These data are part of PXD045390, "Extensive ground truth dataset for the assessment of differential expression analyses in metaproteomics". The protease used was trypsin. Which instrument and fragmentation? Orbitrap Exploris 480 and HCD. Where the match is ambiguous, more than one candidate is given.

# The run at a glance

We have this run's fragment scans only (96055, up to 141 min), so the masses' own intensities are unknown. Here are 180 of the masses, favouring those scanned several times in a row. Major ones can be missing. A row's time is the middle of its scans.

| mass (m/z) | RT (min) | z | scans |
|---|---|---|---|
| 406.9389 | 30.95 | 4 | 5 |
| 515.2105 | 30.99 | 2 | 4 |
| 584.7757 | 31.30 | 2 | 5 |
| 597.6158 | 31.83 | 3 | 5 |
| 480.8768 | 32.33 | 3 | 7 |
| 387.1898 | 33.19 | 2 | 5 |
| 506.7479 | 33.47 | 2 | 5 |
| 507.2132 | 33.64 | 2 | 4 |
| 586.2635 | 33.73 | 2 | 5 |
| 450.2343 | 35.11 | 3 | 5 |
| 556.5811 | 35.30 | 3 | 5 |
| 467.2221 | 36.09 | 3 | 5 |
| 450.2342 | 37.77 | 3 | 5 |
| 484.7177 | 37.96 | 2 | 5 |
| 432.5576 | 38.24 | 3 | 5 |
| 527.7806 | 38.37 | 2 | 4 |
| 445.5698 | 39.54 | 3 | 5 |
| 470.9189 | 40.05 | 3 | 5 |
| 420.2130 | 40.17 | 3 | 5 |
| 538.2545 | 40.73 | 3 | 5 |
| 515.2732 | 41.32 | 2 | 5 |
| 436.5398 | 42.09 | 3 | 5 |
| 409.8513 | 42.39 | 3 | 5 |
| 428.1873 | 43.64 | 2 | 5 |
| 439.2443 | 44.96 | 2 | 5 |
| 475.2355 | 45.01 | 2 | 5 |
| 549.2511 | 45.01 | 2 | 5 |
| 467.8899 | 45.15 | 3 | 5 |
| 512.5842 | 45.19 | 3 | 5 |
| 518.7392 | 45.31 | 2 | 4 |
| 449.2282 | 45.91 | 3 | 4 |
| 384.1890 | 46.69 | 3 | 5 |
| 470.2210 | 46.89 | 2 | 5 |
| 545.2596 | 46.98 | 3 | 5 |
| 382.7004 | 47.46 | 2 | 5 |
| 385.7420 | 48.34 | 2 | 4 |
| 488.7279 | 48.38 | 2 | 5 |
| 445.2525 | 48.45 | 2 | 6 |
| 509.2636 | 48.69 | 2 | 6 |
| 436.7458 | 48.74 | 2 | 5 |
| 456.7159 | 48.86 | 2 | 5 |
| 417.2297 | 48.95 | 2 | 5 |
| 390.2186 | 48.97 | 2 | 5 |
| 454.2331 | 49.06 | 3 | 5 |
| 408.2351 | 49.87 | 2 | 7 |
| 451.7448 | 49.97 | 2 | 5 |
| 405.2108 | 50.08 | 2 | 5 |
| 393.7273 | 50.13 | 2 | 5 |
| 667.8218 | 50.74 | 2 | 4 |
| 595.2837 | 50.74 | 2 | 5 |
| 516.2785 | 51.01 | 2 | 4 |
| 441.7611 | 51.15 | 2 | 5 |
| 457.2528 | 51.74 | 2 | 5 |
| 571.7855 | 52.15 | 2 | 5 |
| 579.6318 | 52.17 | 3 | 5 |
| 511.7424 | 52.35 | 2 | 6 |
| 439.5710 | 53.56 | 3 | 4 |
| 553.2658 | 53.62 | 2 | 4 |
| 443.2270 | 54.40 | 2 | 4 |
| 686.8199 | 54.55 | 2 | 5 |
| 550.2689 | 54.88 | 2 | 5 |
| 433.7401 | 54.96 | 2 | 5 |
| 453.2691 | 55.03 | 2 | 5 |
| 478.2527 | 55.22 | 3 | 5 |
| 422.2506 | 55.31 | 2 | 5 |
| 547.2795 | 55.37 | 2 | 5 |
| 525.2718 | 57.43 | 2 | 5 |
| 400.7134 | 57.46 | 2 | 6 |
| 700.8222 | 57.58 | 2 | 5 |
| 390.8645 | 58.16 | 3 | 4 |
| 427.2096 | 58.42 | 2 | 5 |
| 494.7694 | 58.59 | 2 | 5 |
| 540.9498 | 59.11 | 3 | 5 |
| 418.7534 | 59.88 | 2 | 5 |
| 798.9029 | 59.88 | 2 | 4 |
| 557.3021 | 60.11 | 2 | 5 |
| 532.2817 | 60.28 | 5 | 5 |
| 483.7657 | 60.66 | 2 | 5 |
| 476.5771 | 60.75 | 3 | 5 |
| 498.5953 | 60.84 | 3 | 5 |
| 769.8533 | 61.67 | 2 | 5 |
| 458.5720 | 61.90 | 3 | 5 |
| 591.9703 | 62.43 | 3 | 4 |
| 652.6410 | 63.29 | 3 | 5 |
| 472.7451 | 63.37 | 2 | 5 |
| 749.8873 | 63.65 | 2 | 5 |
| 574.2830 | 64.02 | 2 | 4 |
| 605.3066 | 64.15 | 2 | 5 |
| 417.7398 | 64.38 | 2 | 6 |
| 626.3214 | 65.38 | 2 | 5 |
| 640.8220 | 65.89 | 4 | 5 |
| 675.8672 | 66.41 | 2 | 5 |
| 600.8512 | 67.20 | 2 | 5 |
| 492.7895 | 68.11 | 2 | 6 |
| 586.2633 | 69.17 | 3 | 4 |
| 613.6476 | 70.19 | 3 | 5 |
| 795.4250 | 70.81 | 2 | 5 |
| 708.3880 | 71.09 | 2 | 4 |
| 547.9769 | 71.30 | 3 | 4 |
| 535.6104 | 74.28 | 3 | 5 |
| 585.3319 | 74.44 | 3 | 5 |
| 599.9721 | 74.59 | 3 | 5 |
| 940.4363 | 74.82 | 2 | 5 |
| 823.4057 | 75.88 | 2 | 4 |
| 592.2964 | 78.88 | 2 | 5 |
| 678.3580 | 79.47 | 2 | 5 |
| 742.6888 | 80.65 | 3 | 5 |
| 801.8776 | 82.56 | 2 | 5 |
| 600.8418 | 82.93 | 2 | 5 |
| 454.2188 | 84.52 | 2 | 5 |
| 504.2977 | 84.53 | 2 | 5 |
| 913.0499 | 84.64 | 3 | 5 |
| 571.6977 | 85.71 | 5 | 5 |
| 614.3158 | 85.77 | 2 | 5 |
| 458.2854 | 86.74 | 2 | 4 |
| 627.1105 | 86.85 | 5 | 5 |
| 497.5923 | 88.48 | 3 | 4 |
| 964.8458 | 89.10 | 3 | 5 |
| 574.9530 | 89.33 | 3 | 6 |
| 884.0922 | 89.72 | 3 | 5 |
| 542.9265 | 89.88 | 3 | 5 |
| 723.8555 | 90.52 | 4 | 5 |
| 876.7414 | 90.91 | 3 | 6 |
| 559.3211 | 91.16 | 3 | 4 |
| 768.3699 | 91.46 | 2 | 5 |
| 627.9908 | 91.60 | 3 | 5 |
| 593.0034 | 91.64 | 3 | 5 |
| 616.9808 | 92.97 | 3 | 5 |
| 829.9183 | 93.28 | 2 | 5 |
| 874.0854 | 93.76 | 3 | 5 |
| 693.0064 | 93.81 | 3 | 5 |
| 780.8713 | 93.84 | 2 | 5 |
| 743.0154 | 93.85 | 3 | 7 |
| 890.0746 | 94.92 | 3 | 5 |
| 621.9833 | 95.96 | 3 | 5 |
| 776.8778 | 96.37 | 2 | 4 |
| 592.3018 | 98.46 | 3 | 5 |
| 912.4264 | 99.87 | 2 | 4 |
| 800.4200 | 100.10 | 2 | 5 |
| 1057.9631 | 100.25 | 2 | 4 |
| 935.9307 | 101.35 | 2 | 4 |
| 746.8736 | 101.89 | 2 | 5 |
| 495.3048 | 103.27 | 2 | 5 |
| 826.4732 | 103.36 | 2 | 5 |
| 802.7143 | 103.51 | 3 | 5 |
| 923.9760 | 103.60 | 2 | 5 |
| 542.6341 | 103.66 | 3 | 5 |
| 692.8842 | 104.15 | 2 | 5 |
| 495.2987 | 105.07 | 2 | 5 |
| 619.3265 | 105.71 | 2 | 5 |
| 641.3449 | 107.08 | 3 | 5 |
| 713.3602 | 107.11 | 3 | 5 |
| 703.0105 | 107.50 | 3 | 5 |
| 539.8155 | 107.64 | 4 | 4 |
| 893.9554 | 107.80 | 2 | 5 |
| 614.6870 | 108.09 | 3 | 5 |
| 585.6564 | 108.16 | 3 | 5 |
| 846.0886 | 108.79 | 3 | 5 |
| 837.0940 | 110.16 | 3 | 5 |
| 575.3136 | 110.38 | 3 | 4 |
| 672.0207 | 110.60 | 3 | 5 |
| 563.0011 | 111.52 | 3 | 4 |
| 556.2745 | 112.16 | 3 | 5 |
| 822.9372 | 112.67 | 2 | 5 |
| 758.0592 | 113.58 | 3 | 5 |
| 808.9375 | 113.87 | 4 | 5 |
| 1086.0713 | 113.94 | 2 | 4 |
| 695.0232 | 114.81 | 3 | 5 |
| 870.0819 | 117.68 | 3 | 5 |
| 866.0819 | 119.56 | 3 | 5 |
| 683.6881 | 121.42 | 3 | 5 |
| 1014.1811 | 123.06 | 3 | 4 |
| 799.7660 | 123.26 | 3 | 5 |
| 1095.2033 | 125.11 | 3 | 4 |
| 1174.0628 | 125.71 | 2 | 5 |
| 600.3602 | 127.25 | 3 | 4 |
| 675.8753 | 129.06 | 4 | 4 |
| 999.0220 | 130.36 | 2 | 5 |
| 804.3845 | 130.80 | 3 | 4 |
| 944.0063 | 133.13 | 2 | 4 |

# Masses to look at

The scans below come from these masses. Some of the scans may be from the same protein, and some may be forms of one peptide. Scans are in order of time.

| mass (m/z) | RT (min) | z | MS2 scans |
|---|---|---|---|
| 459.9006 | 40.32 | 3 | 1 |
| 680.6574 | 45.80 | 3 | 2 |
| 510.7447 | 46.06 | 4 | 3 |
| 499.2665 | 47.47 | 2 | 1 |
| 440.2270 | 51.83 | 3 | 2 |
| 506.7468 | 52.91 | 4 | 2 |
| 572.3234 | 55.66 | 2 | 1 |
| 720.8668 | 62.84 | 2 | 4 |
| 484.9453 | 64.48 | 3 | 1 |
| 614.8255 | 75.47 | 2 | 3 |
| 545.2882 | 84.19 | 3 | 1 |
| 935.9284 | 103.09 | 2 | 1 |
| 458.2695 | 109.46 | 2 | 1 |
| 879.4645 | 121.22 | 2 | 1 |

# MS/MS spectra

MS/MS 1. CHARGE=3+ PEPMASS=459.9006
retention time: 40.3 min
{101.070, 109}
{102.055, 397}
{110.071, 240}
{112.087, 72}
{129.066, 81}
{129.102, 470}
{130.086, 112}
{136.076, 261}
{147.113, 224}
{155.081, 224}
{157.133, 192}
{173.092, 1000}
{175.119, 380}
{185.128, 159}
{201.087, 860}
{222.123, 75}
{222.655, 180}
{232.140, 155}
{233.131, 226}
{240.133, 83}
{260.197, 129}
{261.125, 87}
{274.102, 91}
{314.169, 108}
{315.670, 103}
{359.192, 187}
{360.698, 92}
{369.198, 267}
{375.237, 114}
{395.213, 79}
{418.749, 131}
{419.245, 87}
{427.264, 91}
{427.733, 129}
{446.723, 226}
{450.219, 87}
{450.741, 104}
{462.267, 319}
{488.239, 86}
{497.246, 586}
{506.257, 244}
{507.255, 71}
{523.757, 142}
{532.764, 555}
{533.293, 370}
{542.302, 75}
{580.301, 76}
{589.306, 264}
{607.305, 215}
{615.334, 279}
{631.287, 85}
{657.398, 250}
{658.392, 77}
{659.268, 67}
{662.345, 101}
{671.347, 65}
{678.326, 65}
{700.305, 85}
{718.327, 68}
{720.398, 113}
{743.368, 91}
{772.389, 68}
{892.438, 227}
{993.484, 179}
Fragment matches: 102.06 [Imm-E] | 110.07 [Imm-H] | 112.09 [Imm-R-NH3] | 157.13 [int LA-CO] | 173.09 [a2] | 175.12 [y1] | 185.13 [int LA] | 201.09 [b2] | 232.14 [y2] | 274.10 [int TGD] | 314.17 [b3] | 360.70 [y6++] | 369.20 [y3] | 446.72 [y8++] | 488.24 [y9-H2O++] | 497.25 [y9++] | 506.26 [y4] | 523.76 [y10-H2O++] | 532.76 [y10++] | 580.30 [y11-H2O++] | 589.31 [y11++] | 607.31 [y5] | 892.44 [y8] | 993.48 [y9]
Assignment: AELATGDLTHHGR
ID confidence: confident
Source protein: Intracellular PHB depolymerase (pRL110460, Q1M5S6, Rhizobium johnstonii)
Probably mixed in: GTHTAYSEASSLR, 3+, precursor 460.56. Ions: 375.24 [y3] | 462.27 [y4] | 631.29 [b6] | 662.35 [y6]

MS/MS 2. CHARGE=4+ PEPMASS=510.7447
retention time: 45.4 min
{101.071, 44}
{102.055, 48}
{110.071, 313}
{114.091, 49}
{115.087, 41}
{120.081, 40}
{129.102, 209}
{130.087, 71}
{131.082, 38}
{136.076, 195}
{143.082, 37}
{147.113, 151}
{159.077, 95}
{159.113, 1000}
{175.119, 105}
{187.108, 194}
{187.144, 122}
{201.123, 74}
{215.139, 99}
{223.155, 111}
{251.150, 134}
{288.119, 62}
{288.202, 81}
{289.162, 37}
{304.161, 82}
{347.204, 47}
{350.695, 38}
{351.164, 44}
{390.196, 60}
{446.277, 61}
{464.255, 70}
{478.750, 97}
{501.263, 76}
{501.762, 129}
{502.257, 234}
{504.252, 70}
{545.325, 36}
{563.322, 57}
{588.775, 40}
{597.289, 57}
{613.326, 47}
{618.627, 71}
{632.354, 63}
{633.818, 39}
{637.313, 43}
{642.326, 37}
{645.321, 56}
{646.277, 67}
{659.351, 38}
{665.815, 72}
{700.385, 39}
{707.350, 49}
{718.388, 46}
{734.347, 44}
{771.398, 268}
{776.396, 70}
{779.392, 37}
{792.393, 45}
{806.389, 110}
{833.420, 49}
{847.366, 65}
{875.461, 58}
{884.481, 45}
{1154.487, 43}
Fragment matches: 102.06 [Imm-E] | 110.07 [Imm-H] | 129.10 [y1-H2O] | 130.09 [y1-NH3] | 131.08 [int TG-CO] | 136.08 [Imm-Y] | 147.11 [y1] | 159.08 [int TG] | 159.11 [a2] | 187.11 [b2] | 201.12 [int VT] | 288.12 [int TGE] | 350.70 [y6++] | 464.26 [y4] | 504.25 [y9++] | 563.32 [y5] | 588.78 [y11-NH3++] | 597.29 [y11++] | 618.63 [y17+++] | 633.82 [y12-CH4SO++] | 665.82 [y12++] | 700.39 [y6] | 734.35 [y13++]
Assignment: SVTGEVHHADSGYHVIGM(ox)K
ID confidence: confident
Source protein: Enoyl-[acyl-carrier-protein] reductase [NADH] (fabI2, Q1MKJ7, Rhizobium johnstonii)

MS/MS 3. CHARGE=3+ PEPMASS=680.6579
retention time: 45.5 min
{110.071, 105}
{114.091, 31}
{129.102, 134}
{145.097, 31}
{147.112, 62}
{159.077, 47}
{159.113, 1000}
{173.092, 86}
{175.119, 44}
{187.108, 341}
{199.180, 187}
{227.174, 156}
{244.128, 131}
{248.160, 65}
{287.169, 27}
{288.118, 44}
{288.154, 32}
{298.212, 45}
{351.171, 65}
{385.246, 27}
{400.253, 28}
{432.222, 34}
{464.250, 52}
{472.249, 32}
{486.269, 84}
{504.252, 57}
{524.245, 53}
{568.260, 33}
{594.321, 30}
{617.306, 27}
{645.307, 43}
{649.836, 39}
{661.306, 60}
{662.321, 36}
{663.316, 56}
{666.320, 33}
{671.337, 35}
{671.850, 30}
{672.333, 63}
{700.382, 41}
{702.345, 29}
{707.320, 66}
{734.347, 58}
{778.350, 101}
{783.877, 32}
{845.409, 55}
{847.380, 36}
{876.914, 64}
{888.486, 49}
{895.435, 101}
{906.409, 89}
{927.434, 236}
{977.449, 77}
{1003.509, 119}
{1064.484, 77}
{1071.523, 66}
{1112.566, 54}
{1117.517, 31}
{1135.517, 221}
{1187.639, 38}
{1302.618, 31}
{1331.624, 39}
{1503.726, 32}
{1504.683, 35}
The same neutral mass as scan 2, at another charge and at about the same time. The peaks in common include scan 2's b2, y1, y4, y6, y9++ and y13++.
Fragment matches: 110.07 [Imm-H] | 129.10 [y1-H2O] | 147.11 [y1] | 159.08 [int TG] | 159.11 [a2] | 187.11 [b2] | 287.17 [y3-CH4SO] | 288.12 [int TGE] | 288.15 [b3] | 351.17 [y3] | 400.25 [y4-CH4SO] | 432.22 [y7++] | 464.25 [y4] | 504.25 [y9++] | 700.38 [y6] | 702.35 [y13-CH4SO++] | 734.35 [y13++] | 783.88 [y14++] | 845.41 [b16++] | 876.91 [y16++] | 895.44 [y17-CH4SO++] | 927.43 [y17++]
Assignment: SVTGEVHHADSGYHVIGM(ox)K
ID confidence: confident
Source protein: Enoyl-[acyl-carrier-protein] reductase [NADH] (fabI2, Q1MKJ7, Rhizobium johnstonii)
Probably mixed in: TAAIDAINRGETK, 2+, precursor 680.36. Ions: 173.09 [b2] | 244.13 [b3] | 248.16 [y2] | 888.49 [y8] | 1112.57 [b11] | 1187.64 [y11]

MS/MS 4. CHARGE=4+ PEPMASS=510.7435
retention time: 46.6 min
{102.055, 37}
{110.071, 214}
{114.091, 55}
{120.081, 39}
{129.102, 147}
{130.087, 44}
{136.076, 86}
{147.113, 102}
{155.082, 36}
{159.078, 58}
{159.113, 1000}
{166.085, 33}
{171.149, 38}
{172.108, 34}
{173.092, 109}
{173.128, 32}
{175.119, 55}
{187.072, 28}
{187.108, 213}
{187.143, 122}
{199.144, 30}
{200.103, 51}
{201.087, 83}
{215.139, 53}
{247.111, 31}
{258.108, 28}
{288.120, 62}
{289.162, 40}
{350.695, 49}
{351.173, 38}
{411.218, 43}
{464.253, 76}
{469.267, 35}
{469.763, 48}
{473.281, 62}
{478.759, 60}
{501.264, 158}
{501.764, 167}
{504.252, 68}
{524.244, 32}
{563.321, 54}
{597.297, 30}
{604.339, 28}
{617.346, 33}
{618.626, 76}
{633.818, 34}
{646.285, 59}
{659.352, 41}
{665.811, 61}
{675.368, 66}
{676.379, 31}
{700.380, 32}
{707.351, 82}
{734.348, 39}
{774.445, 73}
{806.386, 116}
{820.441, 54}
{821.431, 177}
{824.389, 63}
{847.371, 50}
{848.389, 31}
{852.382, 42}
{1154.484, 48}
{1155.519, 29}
The same precursor as scan 2. Recurring here: that scan's y4, y5, y6, y6++, y9++, y12++, y13++ and y17+++.
Fragment matches: 102.06 [Imm-E] | 110.07 [Imm-H] | 129.10 [y1-H2O] | 130.09 [y1-NH3] | 136.08 [Imm-Y] | 147.11 [y1] | 159.08 [int TG] | 159.11 [a2] | 187.07 [int GE] | 187.11 [b2] | 288.12 [int TGE] | 350.70 [y6++] | 351.17 [y3] | 464.25 [y4] | 504.25 [y9++] | 563.32 [y5] | 618.63 [y17+++] | 633.82 [y12-CH4SO++] | 665.81 [y12++] | 700.38 [y6] | 734.35 [y13++] | 848.39 [y15++]
Assignment: SVTGEVHHADSGYHVIGM(ox)K
ID confidence: confident
Source protein: Enoyl-[acyl-carrier-protein] reductase [NADH] (fabI2, Q1MKJ7, Rhizobium johnstonii)

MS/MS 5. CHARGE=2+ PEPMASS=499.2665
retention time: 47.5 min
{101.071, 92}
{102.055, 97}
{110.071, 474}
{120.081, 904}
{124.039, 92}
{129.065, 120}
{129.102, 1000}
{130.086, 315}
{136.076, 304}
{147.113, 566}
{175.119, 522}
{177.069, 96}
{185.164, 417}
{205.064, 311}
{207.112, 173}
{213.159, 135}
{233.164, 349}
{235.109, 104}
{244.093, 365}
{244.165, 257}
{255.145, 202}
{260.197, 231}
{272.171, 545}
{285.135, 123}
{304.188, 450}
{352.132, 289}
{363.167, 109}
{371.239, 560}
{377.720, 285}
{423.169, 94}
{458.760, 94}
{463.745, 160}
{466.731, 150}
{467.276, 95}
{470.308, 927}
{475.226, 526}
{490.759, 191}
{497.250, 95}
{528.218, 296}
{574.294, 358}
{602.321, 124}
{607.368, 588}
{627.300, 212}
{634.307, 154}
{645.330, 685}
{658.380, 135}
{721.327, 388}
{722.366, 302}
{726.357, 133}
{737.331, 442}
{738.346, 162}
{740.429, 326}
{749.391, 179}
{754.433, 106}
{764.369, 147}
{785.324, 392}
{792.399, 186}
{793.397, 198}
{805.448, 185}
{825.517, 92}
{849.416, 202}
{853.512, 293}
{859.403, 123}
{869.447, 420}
Fragment matches: 101.07 [a2] | 110.07 [Imm-H] | 120.08 [Imm-F] | 129.07 [b2] | 175.12 [y1] | 244.09 [b3] | 255.15 [y2-NH3] | 272.17 [y2] | 285.14 [int FH] | 304.19 [y5++] | 371.24 [y3] | 377.72 [y6++] | 463.75 [y8++] | 470.31 [y4] | 528.22 [b5] | 607.37 [y5] | 726.36 [b7] | 754.43 [y6]
Assignment: AGDFHVVPR
ID confidence: confident
Source protein: Cupin type-2 domain-containing protein (RL0593, Q1MLR7, Rhizobium johnstonii)
Probably mixed in: M(ox)GFAVGNER, 2+, precursor 498.73. Ions: 205.06 [b2] | 352.13 [b3] | 423.17 [b4] | 475.23 [y4] | 574.29 [y5] | 645.33 [y6] | 792.40 [y7] | 849.42 [y8]

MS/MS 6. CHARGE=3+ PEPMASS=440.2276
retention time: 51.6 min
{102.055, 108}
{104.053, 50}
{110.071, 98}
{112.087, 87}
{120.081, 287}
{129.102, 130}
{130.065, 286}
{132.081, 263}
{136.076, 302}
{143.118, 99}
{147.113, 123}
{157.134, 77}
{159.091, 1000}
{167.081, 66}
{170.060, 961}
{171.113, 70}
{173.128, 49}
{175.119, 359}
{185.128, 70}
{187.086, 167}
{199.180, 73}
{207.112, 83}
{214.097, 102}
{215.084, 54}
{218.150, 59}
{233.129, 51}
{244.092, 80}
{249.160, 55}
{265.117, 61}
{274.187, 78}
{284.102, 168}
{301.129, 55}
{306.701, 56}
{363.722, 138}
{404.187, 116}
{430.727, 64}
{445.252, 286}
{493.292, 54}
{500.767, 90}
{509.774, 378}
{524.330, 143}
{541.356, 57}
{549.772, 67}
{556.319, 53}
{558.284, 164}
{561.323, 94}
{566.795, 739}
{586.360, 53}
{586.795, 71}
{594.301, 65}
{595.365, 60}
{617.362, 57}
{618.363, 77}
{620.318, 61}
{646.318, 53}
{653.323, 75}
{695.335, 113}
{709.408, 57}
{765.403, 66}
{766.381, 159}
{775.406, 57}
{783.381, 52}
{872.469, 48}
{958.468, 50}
Fragment matches: 102.06 [Imm-E] | 112.09 [Imm-R-NH3] | 136.08 [Imm-Y] | 159.09 [Imm-W] | 175.12 [y1] | 244.09 [int NE] | 284.10 [b2-NH3] | 301.13 [b2] | 306.70 [y5++] | 363.72 [y6++] | 445.25 [y7++] | 500.77 [y8-H2O++] | 509.77 [y8++] | 524.33 [y4-NH3] | 541.36 [y4] | 558.28 [y9-NH3++] | 566.80 [y9++] | 595.37 [y5-NH3] | 709.41 [y6-NH3] | 872.47 [y7-NH3]
Assignment: WNEYNAPLRR
ID confidence: confident
Source protein: Enoyl-[acyl-carrier-protein] reductase [NADH] (fabI2, Q1MKJ7, Rhizobium johnstonii)

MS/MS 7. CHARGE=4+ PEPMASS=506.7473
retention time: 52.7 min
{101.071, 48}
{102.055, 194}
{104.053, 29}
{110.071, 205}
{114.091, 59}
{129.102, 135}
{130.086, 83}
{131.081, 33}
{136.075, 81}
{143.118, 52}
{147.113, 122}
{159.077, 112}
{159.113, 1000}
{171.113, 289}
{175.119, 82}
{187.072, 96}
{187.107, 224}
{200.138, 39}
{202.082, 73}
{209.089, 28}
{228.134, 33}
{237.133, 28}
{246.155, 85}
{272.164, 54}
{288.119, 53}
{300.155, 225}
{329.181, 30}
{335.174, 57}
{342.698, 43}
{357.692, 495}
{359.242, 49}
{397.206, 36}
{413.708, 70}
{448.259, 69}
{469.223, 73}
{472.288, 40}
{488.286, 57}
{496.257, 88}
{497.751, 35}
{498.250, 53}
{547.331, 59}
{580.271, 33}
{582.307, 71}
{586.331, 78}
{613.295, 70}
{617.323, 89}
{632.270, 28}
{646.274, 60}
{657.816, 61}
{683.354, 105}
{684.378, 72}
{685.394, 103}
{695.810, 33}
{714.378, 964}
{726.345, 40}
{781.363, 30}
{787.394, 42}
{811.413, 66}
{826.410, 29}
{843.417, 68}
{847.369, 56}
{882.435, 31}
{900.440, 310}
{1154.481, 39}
Against scan 4, the neutral mass is about 15.98 Da lighter. Recurring here: that scan's b2 and y1. Shifted by that mass, divided by the ion's charge: scan 4's y4 to 448.26, y5 to 547.33, y6++ to 342.70, y9++ to 496.26, y12++ to 657.82.
Fragment matches: 102.06 [Imm-E] | 104.05 [Imm-M] | 110.07 [Imm-H] | 129.10 [y1-H2O] | 130.09 [y1-NH3] | 136.08 [Imm-Y] | 147.11 [y1] | 159.11 [a2] | 187.11 [b2] | 288.12 [int TGE] | 335.17 [y3] | 342.70 [y6++] | 448.26 [y4] | 496.26 [y9++] | 547.33 [y5] | 613.30 [y17+++] | 657.82 [y12++] | 726.35 [y13++] | 900.44 [b9-H2O]
Assignment: SVTGEVHHADSGYHVIGMK
ID confidence: confident
Source protein: Enoyl-[acyl-carrier-protein] reductase [NADH] (fabI2, Q1MKJ7, Rhizobium johnstonii)
Probably mixed in: LGEPEEIAR, 2+, precursor 507.27. Ions: 171.11 [b2] | 175.12 [y1] | 246.16 [y2] | 300.16 [b3] | 359.24 [y3] | 397.21 [b4] | 488.29 [y4] | 617.32 [y5] | 714.38 [y6] | 843.42 [y7]

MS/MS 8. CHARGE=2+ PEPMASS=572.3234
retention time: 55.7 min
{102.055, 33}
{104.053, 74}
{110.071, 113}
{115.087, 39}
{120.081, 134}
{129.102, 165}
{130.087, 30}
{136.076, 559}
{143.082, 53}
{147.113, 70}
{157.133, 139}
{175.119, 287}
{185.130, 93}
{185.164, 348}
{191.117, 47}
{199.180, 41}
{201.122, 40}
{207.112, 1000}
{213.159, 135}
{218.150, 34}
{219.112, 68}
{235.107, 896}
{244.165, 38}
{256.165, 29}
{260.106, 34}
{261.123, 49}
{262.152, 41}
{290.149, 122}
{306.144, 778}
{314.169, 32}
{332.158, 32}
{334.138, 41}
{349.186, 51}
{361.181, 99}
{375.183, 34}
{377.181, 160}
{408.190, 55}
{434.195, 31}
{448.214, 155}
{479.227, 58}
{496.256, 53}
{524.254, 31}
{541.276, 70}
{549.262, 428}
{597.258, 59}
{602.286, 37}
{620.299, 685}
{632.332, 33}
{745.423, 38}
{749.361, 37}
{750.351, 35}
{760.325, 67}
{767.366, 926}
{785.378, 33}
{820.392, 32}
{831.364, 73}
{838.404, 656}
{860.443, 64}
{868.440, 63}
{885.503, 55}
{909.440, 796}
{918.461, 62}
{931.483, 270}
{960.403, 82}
Fragment matches: 129.10 [y1-H2O] | 130.09 [y1-NH3] | 147.11 [y1] | 185.16 [a2] | 213.16 [b2] | 632.33 [y6] | 745.42 [y7] | 860.44 [y8] | 931.48 [y9]
Assignment: VIADLNGQSVK
ID confidence: probable
Source protein: Cupin type-2 domain-containing protein (RL0593, Q1MLR7, Rhizobium johnstonii)
Probably mixed in: AYAAFATSADR, 2+, precursor 572.27. Ions: 175.12 [y1] | 235.11 [b2] | 306.14 [b3] | 361.18 [y3] | 377.18 [b4] | 448.21 [y4] | 549.26 [y5] | 620.30 [y6] | 767.37 [y7] | 838.40 [y8] | 909.44 [y9]

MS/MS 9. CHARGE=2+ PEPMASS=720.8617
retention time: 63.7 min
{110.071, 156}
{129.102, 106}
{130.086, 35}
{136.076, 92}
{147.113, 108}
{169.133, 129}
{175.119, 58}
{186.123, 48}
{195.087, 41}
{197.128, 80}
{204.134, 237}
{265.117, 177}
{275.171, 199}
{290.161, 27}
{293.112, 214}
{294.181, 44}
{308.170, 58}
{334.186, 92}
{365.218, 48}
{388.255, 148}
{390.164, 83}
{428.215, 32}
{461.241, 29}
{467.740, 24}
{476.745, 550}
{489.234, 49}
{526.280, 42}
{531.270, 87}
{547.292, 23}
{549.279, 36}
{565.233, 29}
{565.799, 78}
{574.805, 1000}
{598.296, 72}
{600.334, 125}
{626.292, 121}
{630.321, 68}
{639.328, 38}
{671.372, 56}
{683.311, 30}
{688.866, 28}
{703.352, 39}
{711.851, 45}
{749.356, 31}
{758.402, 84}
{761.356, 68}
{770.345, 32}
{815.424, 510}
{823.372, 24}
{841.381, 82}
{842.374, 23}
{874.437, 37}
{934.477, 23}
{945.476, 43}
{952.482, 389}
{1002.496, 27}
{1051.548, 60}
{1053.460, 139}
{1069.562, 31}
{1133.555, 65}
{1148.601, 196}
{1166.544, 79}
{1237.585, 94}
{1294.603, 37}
Fragment matches: -
Assignment: no confident match

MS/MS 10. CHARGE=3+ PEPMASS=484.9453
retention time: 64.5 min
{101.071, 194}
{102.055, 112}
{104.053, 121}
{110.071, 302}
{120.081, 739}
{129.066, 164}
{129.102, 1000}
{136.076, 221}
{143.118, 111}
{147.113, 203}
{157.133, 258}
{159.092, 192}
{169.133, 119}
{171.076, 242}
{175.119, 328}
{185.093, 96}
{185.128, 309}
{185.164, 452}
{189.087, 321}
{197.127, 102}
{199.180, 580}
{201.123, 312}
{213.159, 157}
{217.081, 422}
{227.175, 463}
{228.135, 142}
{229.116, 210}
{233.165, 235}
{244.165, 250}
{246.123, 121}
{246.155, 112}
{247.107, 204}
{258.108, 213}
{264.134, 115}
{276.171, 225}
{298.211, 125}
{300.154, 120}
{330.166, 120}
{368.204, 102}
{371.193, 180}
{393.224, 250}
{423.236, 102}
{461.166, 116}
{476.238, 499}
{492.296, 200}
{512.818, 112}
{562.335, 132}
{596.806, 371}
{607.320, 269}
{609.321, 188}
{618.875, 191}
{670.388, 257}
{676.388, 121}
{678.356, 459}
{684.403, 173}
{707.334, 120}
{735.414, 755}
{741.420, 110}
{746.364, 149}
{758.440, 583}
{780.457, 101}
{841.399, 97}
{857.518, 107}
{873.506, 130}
Fragment matches: 110.07 [Imm-H] | 120.08 [Imm-F] | 129.10 [y1-H2O] | 147.11 [y1] | 189.09 [a2] | 217.08 [b2] | 244.17 [y2] | 276.17 [y5++] | 330.17 [b3] | 562.34 [y10++] | 618.88 [y11++] | 676.39 [y12++] | 735.41 [y7]
Assignment: TDLLFKPSGLHPK
ID confidence: confident
Source protein: Glycosyl hydrolase family 32 N-terminal domain-containing protein (RL0798, Q1ML62, Rhizobium johnstonii)

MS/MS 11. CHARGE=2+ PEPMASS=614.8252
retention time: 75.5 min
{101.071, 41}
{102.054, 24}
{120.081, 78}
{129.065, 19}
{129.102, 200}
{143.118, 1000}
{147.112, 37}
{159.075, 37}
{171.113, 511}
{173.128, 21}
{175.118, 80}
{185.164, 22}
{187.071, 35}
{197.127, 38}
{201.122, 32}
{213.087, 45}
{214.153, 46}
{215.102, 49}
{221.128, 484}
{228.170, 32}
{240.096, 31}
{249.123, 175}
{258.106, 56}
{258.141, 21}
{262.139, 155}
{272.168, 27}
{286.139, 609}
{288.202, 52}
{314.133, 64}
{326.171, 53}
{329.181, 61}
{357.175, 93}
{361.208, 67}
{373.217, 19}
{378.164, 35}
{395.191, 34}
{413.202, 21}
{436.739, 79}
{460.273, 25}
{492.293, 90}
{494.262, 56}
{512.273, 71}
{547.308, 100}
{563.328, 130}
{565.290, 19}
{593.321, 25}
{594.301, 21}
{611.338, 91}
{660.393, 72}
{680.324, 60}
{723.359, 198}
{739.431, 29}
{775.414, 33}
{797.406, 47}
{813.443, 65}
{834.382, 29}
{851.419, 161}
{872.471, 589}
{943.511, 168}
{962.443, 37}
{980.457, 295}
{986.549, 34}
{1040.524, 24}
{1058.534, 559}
Fragment matches: 143.12 [a2] | 159.08 [int DA-CO] | 171.11 [b2] | 173.13 [int IS-CO] | 187.07 [int DA] | 201.12 [int IS] | 213.09 [int PD] | 215.10 [int VD] | 228.17 [int VK] | 258.14 [a3] | 262.14 [y2] | 286.14 [b3] | 326.17 [int PDI] | 329.18 [a4] | 357.18 [b4] | 361.21 [y3] | 413.20 [int PDIS] | 436.74 [y8++] | 460.27 [y4] | 512.27 [int PDISV] | 547.31 [y5] | 611.34 [int PDISVV] | 660.39 [y6] | 775.41 [y7] | 872.47 [y8] | 943.51 [y9] | 1040.52 [y10-H2O] | 1058.53 [y10]
Assignment: AVDAPDISVVKD
ID confidence: confident
Source protein: Enoyl-[acyl-carrier-protein] reductase [NADH] (fabI2, Q1MKJ7, Rhizobium johnstonii)
Probably mixed in: TFEQC(cam)AGFLR, 2+, precursor 614.79. Ions: 175.12 [y1] | 249.12 [b2] | 288.20 [y2] | 378.16 [b3] | 492.29 [y4] | 563.33 [y5] | 723.36 [y6] | 851.42 [y7] | 980.46 [y8]

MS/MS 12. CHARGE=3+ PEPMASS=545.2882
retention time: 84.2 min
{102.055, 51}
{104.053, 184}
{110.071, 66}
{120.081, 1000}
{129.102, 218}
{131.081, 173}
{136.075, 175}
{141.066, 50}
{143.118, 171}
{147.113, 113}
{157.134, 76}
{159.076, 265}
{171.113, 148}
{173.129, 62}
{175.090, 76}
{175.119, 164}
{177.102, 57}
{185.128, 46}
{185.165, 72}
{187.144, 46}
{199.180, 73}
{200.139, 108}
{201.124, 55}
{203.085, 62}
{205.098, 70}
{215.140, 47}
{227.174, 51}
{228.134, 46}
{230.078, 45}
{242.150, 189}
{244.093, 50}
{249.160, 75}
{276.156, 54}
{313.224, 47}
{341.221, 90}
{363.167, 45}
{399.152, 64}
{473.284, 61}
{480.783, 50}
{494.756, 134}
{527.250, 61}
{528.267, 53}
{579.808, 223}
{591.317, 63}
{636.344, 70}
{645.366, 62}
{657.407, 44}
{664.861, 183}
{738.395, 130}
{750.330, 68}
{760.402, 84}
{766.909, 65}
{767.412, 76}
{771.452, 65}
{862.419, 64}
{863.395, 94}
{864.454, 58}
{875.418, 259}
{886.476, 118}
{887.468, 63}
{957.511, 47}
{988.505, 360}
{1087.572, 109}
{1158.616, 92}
Fragment matches: 102.06 [Imm-E] | 120.08 [Imm-F] | 131.08 [a2] | 141.07 [b2-H2O] | 143.12 [int GL-CO] | 157.13 [int LA-CO] | 159.08 [b2] | 171.11 [int GL] | 175.12 [y1] | 177.10 [int GF-CO] | 185.13 [int LA] | 205.10 [int GF] | 230.08 [int DN] | 242.15 [int GLA] | 363.17 [b4] | 494.76 [y8++] | 579.81 [y10++] | 636.34 [y11++] | 645.37 [y5] | 664.86 [y12++] | 738.40 [y13++] | 760.40 [y6] | 766.91 [y14++] | 767.41 [y14++ M+1] | 875.42 [y7] | 988.51 [y8] | 1087.57 [y9] | 1158.62 [y10]
Assignment: TGFGLAVLDDNKVER
ID confidence: confident
Source protein: Glycosyl hydrolase family 32 N-terminal domain-containing protein (RL0798, Q1ML62, Rhizobium johnstonii)

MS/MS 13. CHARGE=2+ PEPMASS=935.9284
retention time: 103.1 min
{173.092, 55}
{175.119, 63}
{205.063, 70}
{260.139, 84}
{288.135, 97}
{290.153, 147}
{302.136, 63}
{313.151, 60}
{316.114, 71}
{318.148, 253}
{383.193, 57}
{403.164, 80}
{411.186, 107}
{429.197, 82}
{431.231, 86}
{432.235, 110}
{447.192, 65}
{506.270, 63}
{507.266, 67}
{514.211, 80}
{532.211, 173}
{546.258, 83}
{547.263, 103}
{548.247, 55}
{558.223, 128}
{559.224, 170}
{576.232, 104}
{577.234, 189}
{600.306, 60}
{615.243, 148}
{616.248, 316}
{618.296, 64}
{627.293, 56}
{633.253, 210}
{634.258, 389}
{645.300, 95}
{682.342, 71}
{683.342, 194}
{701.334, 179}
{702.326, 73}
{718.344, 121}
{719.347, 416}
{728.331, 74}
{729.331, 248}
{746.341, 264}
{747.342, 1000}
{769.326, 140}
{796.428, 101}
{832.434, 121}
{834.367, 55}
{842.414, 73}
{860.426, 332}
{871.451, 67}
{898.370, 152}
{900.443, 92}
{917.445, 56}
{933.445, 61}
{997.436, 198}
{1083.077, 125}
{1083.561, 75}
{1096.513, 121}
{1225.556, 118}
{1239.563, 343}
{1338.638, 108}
Fragment matches: -
Assignment: unidentified

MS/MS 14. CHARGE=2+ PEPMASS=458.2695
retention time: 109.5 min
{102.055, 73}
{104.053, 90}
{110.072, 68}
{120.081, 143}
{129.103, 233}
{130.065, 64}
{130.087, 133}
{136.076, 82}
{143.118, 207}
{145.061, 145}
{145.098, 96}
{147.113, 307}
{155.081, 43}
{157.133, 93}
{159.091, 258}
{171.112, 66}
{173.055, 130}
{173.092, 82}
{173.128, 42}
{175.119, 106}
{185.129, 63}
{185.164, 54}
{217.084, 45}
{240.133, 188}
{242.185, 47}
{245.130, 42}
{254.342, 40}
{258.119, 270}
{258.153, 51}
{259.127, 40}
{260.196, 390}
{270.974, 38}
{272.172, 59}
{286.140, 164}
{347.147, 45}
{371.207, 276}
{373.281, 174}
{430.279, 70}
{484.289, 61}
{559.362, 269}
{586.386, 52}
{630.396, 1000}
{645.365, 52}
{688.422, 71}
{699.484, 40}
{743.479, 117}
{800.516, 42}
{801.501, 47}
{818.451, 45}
Fragment matches: 129.10 [y1-H2O] | 130.09 [y1-NH3] | 143.12 [int GI-CO] | 145.06 [a2] | 147.11 [y1] | 157.13 [int IA-CO] | 159.09 [Imm-W] | 171.11 [int GI] | 173.06 [b2] | 185.13 [int IA] | 242.19 [y2-H2O] | 260.20 [y2] | 286.14 [b3] | 371.21 [int IAW] | 373.28 [y3] | 484.29 [int IAWI] | 559.36 [y4] | 630.40 [y5] | 743.48 [y6]
Assignment: DGIAWILK
ID confidence: confident
Source protein: Glycosyl hydrolase family 32 N-terminal domain-containing protein (RL0798, Q1ML62, Rhizobium johnstonii)

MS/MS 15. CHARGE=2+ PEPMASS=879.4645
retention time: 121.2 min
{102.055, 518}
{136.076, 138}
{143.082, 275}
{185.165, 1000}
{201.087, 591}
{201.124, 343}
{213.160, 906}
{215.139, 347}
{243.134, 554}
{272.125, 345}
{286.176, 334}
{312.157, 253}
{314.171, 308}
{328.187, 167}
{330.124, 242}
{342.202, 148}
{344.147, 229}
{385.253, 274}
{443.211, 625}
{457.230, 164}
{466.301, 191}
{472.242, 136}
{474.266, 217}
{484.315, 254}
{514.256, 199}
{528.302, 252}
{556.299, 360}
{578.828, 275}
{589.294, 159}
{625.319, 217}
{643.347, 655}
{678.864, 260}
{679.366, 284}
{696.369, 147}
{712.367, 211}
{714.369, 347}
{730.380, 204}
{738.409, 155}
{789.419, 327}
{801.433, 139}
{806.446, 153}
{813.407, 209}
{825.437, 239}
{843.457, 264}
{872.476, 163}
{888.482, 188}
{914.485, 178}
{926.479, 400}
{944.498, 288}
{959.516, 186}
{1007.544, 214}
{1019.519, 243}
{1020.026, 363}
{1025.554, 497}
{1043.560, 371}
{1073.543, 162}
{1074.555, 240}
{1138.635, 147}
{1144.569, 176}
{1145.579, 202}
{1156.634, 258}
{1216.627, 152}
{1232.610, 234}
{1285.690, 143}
Fragment matches: -
Assignment: unknown

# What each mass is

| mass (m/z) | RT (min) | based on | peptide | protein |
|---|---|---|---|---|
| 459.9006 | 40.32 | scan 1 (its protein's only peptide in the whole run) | AELATGDLTHHGR | Intracellular PHB depolymerase (Q1M5S6) (rests on one peptide) |
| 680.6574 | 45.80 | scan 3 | SVTGEVHHADSGYHVIGM(ox)K | fabI2 |
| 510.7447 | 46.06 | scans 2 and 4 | SVTGEVHHADSGYHVIGM(ox)K | fabI2 |
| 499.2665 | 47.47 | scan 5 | AGDFHVVPR | Cupin type-2 domain-containing protein (Q1MLR7) |
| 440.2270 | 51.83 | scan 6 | WNEYNAPLRR | fabI2 |
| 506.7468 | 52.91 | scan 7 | SVTGEVHHADSGYHVIGMK | fabI2 |
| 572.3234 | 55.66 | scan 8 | VIADLNGQSVK | Cupin type-2 domain-containing protein (Q1MLR7) |
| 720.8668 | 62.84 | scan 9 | unassigned | - |
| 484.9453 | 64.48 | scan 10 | TDLLFKPSGLHPK | Glycosyl hydrolase family 32 N-terminal domain-containing protein (Q1ML62) |
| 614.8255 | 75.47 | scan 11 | AVDAPDISVVKD | fabI2 |
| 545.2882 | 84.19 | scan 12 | TGFGLAVLDDNKVER | Glycosyl hydrolase family 32 N-terminal domain-containing protein (Q1ML62) |
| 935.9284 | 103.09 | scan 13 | unassigned | - |
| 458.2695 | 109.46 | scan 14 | DGIAWILK | Glycosyl hydrolase family 32 N-terminal domain-containing protein (Q1ML62) |
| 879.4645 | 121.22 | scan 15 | unassigned | - |

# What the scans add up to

- Scans 2, 3, 4, 6, 7 and 11: 3 peptides of Enoyl-[acyl-carrier-protein] reductase [NADH] (fabI2, Q1MKJ7, Rhizobium johnstonii). These scans cover residues 212-221 and 242-272 of its 272 residues.
- Scans 5 and 8: 2 peptides of Cupin type-2 domain-containing protein (RL0593, Q1MLR7, Rhizobium johnstonii). These scans cover residues 23-33 and 74-82 of its 127 residues.
- Scans 10, 12 and 14: 3 peptides of Glycosyl hydrolase family 32 N-terminal domain-containing protein (RL0798, Q1ML62, Rhizobium johnstonii). These scans cover residues 8-20, 246-253 and 295-309 of its 313 residues.